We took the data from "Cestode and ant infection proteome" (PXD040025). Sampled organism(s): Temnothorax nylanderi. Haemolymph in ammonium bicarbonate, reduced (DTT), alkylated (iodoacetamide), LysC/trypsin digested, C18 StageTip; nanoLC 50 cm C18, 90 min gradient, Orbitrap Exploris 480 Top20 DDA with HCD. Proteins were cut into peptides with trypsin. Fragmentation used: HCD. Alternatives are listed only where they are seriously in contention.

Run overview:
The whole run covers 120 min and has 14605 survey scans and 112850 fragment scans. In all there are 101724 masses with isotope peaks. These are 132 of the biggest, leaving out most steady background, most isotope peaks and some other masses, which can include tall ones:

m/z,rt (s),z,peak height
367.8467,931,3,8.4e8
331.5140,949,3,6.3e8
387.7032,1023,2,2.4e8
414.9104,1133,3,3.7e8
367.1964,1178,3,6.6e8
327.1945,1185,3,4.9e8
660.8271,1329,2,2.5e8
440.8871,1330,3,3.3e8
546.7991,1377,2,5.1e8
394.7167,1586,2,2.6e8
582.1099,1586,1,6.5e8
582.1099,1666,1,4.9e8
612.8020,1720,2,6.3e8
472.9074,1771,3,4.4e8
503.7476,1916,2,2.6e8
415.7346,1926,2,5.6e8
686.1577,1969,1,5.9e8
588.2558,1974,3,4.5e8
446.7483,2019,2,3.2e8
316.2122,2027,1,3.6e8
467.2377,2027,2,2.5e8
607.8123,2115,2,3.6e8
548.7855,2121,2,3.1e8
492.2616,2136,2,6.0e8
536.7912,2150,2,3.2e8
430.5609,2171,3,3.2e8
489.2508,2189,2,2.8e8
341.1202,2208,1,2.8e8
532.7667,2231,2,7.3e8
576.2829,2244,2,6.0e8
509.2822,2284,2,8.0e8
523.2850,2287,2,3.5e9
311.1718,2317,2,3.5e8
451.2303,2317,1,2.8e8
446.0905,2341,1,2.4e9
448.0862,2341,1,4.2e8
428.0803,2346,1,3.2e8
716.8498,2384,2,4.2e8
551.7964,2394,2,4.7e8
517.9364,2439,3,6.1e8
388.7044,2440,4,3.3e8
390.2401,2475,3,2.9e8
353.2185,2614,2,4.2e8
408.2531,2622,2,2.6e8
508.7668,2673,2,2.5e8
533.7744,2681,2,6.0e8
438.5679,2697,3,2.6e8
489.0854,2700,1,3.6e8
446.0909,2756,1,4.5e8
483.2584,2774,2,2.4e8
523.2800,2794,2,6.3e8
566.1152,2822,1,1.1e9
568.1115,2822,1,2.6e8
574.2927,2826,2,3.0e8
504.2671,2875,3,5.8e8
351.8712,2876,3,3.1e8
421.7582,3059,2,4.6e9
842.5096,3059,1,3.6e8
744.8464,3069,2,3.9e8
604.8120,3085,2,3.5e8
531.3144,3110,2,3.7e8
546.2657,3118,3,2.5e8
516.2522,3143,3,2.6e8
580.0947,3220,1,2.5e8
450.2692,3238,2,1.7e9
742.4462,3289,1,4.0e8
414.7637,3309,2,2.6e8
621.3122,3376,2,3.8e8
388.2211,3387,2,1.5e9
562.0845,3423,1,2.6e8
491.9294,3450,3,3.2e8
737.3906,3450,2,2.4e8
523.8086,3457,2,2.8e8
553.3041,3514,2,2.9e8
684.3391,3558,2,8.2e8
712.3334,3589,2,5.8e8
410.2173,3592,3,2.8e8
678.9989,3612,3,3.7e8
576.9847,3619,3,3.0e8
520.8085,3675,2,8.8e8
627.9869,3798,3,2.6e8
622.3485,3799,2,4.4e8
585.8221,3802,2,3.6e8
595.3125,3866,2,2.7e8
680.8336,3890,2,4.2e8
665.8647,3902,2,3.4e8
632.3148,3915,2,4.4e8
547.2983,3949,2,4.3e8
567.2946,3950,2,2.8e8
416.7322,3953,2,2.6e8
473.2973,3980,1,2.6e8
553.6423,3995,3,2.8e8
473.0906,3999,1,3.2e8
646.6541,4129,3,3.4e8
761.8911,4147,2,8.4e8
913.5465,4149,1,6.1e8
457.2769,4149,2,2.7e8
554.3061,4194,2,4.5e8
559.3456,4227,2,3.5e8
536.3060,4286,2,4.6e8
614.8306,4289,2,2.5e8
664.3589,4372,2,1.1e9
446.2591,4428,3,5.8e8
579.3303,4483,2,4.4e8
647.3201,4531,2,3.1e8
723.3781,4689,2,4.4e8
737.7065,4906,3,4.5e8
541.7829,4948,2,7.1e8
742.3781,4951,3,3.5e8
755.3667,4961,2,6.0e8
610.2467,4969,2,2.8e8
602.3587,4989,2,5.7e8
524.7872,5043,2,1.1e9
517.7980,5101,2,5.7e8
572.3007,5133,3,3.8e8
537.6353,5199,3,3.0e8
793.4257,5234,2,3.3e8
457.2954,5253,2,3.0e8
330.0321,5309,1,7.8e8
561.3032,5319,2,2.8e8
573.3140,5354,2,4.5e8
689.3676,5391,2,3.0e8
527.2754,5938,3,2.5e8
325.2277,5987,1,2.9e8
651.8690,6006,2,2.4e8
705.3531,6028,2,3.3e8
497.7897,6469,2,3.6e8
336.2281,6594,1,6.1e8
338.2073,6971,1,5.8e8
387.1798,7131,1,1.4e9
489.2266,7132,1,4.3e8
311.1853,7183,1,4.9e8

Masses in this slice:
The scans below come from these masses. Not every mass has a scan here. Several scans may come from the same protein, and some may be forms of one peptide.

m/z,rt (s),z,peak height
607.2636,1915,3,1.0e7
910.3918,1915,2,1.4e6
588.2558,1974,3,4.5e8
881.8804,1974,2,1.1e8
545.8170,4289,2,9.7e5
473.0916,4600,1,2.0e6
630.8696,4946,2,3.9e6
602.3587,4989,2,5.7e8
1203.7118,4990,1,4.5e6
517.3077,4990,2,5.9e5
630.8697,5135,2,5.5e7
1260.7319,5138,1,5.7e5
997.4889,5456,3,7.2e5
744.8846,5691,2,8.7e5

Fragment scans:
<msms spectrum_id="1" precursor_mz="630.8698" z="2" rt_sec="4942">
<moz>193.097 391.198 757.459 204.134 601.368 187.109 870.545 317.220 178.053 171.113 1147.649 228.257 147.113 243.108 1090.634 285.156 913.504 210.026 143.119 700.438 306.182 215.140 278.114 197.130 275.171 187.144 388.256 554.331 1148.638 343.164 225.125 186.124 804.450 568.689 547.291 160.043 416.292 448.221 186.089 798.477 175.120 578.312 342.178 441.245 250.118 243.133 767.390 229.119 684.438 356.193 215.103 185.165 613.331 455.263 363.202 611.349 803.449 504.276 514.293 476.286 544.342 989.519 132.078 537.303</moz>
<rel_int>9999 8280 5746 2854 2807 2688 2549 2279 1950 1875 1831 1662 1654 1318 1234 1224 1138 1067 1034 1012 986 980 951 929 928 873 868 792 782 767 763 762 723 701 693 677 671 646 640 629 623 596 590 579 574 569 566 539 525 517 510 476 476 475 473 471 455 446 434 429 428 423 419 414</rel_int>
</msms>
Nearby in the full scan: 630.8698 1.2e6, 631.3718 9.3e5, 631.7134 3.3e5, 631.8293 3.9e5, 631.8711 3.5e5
Proposed peptide: [Carbamidomethyl]-LGYLGVGQVIGK (about even)
Fragment matches: 391.198 = b3; 757.459 = y8; 204.134 = y2; 601.368 = y6; 187.109 = y2-NH3; 870.545 = y9; 317.220 = y3; 171.113 = b1; 147.113 = y1; 1090.634 = y11; 285.156 = internal VGQ; 143.119 = a1; 700.438 = y7; 186.124 = y2-H2O; 416.292 = y4; 186.089 = internal GQ; 342.178 = internal GVGQ; 363.202 = a3; 504.276 = b4; 476.286 = a4; 544.342 = y5; 537.303 = y11-NH3++

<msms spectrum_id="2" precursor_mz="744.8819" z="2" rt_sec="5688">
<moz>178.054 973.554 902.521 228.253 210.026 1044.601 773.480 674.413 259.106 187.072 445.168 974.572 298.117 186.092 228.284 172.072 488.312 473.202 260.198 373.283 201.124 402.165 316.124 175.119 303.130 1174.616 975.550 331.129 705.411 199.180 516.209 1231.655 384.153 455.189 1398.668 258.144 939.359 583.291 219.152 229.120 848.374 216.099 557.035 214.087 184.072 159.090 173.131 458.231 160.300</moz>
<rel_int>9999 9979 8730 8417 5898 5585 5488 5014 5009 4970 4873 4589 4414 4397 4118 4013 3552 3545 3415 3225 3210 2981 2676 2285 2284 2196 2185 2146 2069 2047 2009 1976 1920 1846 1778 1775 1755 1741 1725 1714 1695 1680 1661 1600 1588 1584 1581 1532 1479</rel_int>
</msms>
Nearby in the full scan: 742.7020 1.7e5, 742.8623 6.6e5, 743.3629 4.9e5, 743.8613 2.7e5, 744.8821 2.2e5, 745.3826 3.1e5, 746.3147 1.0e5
Proposed peptide: [Carbamyl]-AGSGEAAEVSVDLLK (highly likely)
Fragment matches: 973.554 = y9; 902.521 = y8; 1044.601 = y10; 773.480 = y7; 674.413 = y6; 259.106 = b3; 187.072 = internal GE; 445.168 = b5; 298.117 = b4-H2O; 172.072 = b2; 488.312 = y4; 260.198 = y2; 373.283 = y3; 201.124 = internal EV-CO; 316.124 = b4; 331.129 = internal GSGE; 516.209 = b6; 229.120 = internal EV

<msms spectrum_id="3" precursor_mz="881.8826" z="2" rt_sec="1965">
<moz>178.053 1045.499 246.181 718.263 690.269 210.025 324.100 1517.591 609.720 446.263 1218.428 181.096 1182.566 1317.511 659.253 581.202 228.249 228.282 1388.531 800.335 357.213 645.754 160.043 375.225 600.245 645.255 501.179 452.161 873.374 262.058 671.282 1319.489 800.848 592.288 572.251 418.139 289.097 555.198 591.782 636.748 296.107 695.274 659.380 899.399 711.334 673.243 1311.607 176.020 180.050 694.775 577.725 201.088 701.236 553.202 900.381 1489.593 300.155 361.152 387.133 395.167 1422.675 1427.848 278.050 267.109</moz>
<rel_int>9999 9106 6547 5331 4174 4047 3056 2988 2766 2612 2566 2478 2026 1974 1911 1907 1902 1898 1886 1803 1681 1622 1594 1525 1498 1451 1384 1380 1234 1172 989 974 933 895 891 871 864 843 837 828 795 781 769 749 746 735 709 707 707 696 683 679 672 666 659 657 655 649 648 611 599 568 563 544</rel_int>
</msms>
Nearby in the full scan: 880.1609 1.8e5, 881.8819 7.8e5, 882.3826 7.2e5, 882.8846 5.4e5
Proposed peptide: YC[Carbamidomethyl]QEHPC[Carbamidomethyl]ENVAEVK (almost certain)
Fragment matches: 1045.499 = y9; 246.181 = y2; 718.263 = b5; 690.269 = a5; 324.100 = b2; 1517.591 = b12; 609.720 = b9++; 446.263 = y4; 1218.428 = b9; 1182.566 = y10; 1317.511 = b10; 659.253 = b10++; 581.202 = b4; 1388.531 = b11; 800.335 = y13++; 357.213 = y3-H2O; 375.225 = y3; 600.245 = internal PC[Carbamidomethyl]ENV; 501.179 = internal PC[Carbamidomethyl]EN; 452.161 = b3; 873.374 = precursor-NH3++; 671.282 = internal PC[Carbamidomethyl]ENVA; 592.288 = y10++ isotope; 418.139 = internal C[Carbamidomethyl]QE; 289.097 = internal C[Carbamidomethyl]Q; 555.198 = internal C[Carbamidomethyl]QEH; 591.782 = y10++; 296.107 = a2; 695.274 = b11++ isotope; 659.380 = y6; 711.334 = y12-H2O++; 1311.607 = y11; 694.775 = b11++; 201.088 = internal AE; 701.236 = b5-NH3; 1489.593 = a12; 300.155 = internal VAE; 387.133 = internal PC[Carbamidomethyl]E; 395.167 = internal QEH; 267.109 = internal EH

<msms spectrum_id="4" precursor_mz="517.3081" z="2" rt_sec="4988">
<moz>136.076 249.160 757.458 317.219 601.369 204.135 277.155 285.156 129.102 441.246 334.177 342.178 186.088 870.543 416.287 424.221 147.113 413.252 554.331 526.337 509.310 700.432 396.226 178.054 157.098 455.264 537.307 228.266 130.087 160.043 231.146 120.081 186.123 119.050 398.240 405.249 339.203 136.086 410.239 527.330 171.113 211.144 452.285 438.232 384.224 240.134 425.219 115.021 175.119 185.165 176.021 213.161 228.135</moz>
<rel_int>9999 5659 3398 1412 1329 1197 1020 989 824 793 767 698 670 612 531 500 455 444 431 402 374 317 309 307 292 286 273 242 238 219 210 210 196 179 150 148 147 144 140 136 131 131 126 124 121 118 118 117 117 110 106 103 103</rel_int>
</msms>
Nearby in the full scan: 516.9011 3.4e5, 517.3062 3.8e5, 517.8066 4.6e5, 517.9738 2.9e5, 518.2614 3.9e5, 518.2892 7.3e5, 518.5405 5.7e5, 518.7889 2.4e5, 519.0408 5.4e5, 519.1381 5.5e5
Proposed peptide: YLGVGQVIGK (almost certain)
Fragment matches: 136.076 = Imm-Y; 249.160 = a2; 757.458 = y8; 317.219 = y3; 601.369 = y6; 204.135 = y2; 277.155 = b2; 285.156 = internal VGQ; 129.102 = y1-H2O; 334.177 = b3; 342.178 = internal GVGQ; 186.088 = internal GQ; 870.543 = y9; 416.287 = y4; 147.113 = y1; 700.432 = y7; 157.098 = internal GV; 130.087 = y1-NH3; 186.123 = y2-H2O; 398.240 = internal GQVI; 171.113 = internal LG; 384.224 = internal VGQV; 185.165 = internal VI-CO; 213.161 = internal VI; 228.135 = internal QV

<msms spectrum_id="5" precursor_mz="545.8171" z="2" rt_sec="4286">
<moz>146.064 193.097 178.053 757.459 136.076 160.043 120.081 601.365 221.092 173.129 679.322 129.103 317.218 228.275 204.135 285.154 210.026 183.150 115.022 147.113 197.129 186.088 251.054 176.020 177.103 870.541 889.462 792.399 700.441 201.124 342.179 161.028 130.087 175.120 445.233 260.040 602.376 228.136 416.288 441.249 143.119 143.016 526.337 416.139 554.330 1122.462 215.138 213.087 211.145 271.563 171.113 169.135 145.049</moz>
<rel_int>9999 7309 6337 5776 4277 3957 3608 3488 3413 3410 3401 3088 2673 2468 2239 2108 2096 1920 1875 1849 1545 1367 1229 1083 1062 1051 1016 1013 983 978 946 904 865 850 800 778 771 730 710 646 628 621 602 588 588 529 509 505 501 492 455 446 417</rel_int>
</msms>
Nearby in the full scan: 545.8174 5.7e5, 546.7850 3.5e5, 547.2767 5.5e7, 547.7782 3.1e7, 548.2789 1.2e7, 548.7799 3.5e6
Against scan 4, this peptide measures about 57.02 Da heavier. Shared peaks include that scan's y1, y2, y3, y4, y6, y7, y8 and y9.
Proposed peptide: GYLGVGQVIGK (almost certain)
Fragment matches: 193.097 = a2; 757.459 = y8; 136.076 = Imm-Y; 601.365 = y6; 221.092 = b2; 129.103 = y1-H2O; 317.218 = y3; 204.135 = y2; 285.154 = internal VGQ; 147.113 = y1; 870.541 = y9; 700.441 = y7; 342.179 = internal GVGQ; 130.087 = y1-NH3; 416.288 = y4

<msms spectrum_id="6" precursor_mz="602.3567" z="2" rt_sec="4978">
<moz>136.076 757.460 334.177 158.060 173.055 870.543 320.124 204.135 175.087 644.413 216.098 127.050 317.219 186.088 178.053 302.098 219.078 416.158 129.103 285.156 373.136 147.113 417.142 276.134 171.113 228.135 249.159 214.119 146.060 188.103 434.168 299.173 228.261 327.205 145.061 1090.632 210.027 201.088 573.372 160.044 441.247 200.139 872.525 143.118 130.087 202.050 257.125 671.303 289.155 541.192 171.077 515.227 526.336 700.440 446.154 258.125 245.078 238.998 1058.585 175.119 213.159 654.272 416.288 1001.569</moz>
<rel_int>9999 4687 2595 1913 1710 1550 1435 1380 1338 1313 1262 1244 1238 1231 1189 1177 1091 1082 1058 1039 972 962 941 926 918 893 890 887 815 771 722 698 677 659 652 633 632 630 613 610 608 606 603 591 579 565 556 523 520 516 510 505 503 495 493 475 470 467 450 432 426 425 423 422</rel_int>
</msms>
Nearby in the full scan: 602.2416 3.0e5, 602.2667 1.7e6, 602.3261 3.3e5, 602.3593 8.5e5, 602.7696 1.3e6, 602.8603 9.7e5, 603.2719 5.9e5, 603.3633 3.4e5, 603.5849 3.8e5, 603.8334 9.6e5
Against scan 5, this peptide measures about 113.08 Da heavier. Shared peaks include that scan's y1, y2, y3, y4, y7, y8 and y9. Moved by the same mass: scan 5's b2 to 334.177 (b3 here).
Proposed peptide: LGYLGVGQVIGK (almost certain)
Fragment matches: 136.076 = Imm-Y; 757.460 = y8; 334.177 = b3; 870.543 = y9; 204.135 = y2; 317.219 = y3; 129.103 = y1-H2O; 285.156 = internal VGQ; 147.113 = y1; 171.113 = b2; 214.119 = internal GVG; 327.205 = internal LGVG; 1090.632 = y11; 143.118 = a2; 130.087 = y1-NH3; 700.440 = y7; 416.288 = y4

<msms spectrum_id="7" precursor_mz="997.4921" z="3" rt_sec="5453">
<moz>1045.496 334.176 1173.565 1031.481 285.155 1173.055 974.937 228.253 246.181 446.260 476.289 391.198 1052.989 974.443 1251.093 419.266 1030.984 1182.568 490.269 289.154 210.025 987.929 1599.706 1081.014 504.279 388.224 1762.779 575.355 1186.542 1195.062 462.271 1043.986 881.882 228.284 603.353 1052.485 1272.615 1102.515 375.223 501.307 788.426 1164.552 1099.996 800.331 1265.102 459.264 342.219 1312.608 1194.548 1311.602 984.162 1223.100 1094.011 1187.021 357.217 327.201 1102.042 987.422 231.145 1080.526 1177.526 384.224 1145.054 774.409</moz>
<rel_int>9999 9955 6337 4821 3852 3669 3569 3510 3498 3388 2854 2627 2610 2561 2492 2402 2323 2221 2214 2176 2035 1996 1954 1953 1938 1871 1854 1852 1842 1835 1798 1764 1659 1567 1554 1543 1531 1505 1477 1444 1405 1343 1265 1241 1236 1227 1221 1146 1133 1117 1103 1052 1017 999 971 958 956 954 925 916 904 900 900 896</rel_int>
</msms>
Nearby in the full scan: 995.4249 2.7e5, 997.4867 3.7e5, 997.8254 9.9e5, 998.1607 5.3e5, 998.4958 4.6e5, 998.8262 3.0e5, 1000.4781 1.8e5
Proposed peptide: no peptide assigned

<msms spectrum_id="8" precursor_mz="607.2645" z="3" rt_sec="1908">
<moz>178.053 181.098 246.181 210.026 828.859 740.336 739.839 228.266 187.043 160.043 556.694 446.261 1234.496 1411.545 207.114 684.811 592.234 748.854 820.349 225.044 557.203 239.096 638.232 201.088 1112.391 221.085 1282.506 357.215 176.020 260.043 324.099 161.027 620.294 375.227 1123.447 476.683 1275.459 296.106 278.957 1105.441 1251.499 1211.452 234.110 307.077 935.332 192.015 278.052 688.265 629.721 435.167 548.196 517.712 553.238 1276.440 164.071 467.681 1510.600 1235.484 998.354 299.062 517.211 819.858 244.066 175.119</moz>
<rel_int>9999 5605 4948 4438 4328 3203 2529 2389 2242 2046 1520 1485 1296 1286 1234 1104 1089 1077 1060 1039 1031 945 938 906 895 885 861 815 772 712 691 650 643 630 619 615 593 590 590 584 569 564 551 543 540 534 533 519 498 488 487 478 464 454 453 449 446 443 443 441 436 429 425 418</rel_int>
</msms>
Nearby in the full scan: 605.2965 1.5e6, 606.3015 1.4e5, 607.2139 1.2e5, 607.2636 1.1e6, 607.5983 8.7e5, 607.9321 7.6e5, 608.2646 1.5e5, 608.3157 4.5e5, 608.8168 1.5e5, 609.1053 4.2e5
Compared with scan 3, the neutral mass is about 57.02 Da heavier. The peaks in common include that scan's b2, y2, y3 and y4. Moved by the same mass, divided by the ion's charge: scan 3's b9 to 1275.459, b9++ to 638.232, y10++ to 620.294, y13++ to 828.859.
Proposed peptide: YC[Carbamidomethyl]QEH[Carbamidomethyl]PC[Carbamidomethyl]ENVAEVK (about even) / YC[Carbamidomethyl]QEHPC[Carbamidomethyl]E[Carbamidomethyl]NVAEVK (less likely)
Fragment matches, taking the likeliest candidate: 246.181 = y2; 828.859 = y13++; 740.336 = y12-NH3++; 739.839 = y12-H2O++; 446.261 = y4; 684.811 = y11++; 748.854 = y12++; 820.349 = y13-NH3++; 638.232 = b9++; 357.215 = y3-H2O; 324.099 = b2; 620.294 = y10++; 375.227 = y3; 1275.459 = b9; 296.106 = a2; 629.721 = b9-NH3++; 819.858 = y13-H2O++

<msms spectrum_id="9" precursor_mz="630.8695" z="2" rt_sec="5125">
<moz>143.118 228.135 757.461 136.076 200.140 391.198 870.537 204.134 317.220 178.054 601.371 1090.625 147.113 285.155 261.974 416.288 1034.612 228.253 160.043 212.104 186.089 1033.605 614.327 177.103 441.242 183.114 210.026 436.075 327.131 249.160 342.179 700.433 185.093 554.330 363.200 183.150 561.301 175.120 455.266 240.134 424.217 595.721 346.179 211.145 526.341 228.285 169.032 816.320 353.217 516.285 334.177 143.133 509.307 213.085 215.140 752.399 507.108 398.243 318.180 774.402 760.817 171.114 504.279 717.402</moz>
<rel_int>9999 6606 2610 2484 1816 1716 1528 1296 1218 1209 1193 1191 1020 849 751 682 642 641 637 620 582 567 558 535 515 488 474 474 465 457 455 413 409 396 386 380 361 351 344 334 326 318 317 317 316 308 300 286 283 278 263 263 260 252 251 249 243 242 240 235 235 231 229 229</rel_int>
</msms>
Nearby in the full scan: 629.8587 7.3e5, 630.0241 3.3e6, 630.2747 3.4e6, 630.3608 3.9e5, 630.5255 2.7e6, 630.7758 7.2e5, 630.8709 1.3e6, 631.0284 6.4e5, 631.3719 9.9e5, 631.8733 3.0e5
Relative to scan 6, the neutral mass is about 57.03 Da heavier. Recurring here: that scan's y1, y2, y3, y4, y7, y8, y9 and y11. Moved by the same mass: scan 6's b2 to 228.135, b3 to 391.198.
Proposed peptide: [Carbamidomethyl]-LGYLGVGQVIGK (highly likely)
Fragment matches: 143.118 = a1; 228.135 = b2; 757.461 = y8; 136.076 = Imm-Y; 200.140 = a2; 391.198 = b3; 870.537 = y9; 204.134 = y2; 317.220 = y3; 601.371 = y6; 1090.625 = y11; 147.113 = y1; 285.155 = internal VGQ; 416.288 = y4; 1034.612 = y10 isotope; 186.089 = internal GQ; 1033.605 = y10; 342.179 = internal GVGQ; 700.433 = y7; 363.200 = a3; 561.301 = b5; 334.177 = internal GYL; 398.243 = internal GQVI; 171.114 = b1; 504.279 = b4; 717.402 = b7

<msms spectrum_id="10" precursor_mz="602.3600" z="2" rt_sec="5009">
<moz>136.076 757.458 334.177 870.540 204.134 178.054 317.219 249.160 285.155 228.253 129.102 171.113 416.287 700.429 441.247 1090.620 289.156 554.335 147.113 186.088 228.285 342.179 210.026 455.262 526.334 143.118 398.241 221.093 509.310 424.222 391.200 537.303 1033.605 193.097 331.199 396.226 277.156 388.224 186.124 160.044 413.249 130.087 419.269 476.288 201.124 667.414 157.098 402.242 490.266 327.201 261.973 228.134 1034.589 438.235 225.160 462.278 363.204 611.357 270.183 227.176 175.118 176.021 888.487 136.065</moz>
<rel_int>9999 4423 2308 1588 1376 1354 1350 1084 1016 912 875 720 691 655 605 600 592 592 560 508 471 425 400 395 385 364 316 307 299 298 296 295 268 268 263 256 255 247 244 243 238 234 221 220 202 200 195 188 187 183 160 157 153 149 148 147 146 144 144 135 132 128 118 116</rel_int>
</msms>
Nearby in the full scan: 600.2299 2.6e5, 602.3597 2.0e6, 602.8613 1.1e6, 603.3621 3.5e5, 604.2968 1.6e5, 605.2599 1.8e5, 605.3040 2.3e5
Same precursor as scan 6. Shared peaks include scan 6's b3, y1, y2, y3, y4, y8, y9 and y11.
Proposed peptide: LGYLGVGQVIGK (almost certain)
Fragment matches: 136.076 = Imm-Y; 757.458 = y8; 334.177 = b3; 870.540 = y9; 204.134 = y2; 317.219 = y3; 249.160 = internal YL-CO; 285.155 = internal VGQ; 129.102 = y1-H2O; 171.113 = b2; 416.287 = y4; 1090.620 = y11; 147.113 = y1; 186.088 = internal GQ; 342.179 = internal GVGQ; 143.118 = a2; 398.241 = internal GQVI; 221.093 = internal GY; 391.200 = internal GYLG; 537.303 = y11-NH3++; 1033.605 = y10; 193.097 = internal GY-CO; 277.156 = internal YL; 186.124 = y2-H2O; 130.087 = y1-NH3; 157.098 = internal GV; 327.201 = internal LGVG; 228.134 = internal QV; 270.183 = internal LGV

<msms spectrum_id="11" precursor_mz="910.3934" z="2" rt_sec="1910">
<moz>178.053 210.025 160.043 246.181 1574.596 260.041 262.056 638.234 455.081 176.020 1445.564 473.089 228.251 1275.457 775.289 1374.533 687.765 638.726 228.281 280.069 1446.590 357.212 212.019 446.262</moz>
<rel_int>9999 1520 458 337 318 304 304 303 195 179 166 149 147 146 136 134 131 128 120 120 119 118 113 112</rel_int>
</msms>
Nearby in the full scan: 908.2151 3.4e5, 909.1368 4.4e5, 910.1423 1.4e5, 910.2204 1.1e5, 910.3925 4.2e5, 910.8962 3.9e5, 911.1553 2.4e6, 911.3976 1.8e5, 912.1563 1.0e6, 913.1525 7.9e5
Proposed peptide: [Carbamidomethyl]-YC[Carbamidomethyl]QEHPC[Carbamidomethyl]ENVAEVK (less likely) / YC[Carbamidomethyl]QEH[Carbamidomethyl]PC[Carbamidomethyl]ENVAEVK (less likely)
Fragment matches, taking the likeliest candidate: 246.181 = y2; 1574.596 = b12; 638.234 = b4; 1445.564 = b11; 1275.457 = b9; 775.289 = b5; 1374.533 = b10; 687.765 = b10++; 357.212 = y3-H2O; 446.262 = y4

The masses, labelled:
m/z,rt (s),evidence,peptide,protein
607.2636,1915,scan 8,YC[Carbamidomethyl]QEH[Carbamidomethyl]PC[Carbamidomethyl]ENVAEVK (uncertain),"Apolipophorins (A0A4S2KSG0), if the peptide is right"
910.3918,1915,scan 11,[Carbamidomethyl]-YC[Carbamidomethyl]QEHPC[Carbamidomethyl]ENVAEVK (only a guess),"Apolipophorins (A0A4S2KSG0), if the peptide is right"
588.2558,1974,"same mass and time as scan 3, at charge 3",YC[Carbamidomethyl]QEHPC[Carbamidomethyl]ENVAEVK,Apolipophorins (A0A4S2KSG0)
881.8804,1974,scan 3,YC[Carbamidomethyl]QEHPC[Carbamidomethyl]ENVAEVK,Apolipophorins (A0A4S2KSG0)
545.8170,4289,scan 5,GYLGVGQVIGK,Apolipophorins (A0A4S2KSG0)
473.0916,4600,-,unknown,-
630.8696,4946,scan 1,[Carbamidomethyl]-LGYLGVGQVIGK (only a guess),"Apolipophorins (A0A4S2KSG0), if the peptide is right"
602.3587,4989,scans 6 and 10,LGYLGVGQVIGK,Apolipophorins (A0A4S2KSG0)
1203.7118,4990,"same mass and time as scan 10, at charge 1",LGYLGVGQVIGK,Apolipophorins (A0A4S2KSG0)
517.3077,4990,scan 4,YLGVGQVIGK,Apolipophorins (A0A4S2KSG0)
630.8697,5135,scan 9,[Carbamidomethyl]-LGYLGVGQVIGK,Apolipophorins (A0A4S2KSG0)
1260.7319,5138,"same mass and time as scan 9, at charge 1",[Carbamidomethyl]-LGYLGVGQVIGK,Apolipophorins (A0A4S2KSG0)
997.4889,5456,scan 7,unknown,-
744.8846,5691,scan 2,[Carbamyl]-AGSGEAAEVSVDLLK,Apolipophorins (A0A4S2KSG0)

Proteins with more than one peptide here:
- Scans 2, 3, 4, 5, 6, 9 and 10: 5 peptides of Apolipophorins (DBV15_00558, A0A4S2KSG0, Temnothorax longispinosus). These scans cover residues 414-428 and 470-495 of its 3437 residues. Scans 1, 8 and 11 may belong here too.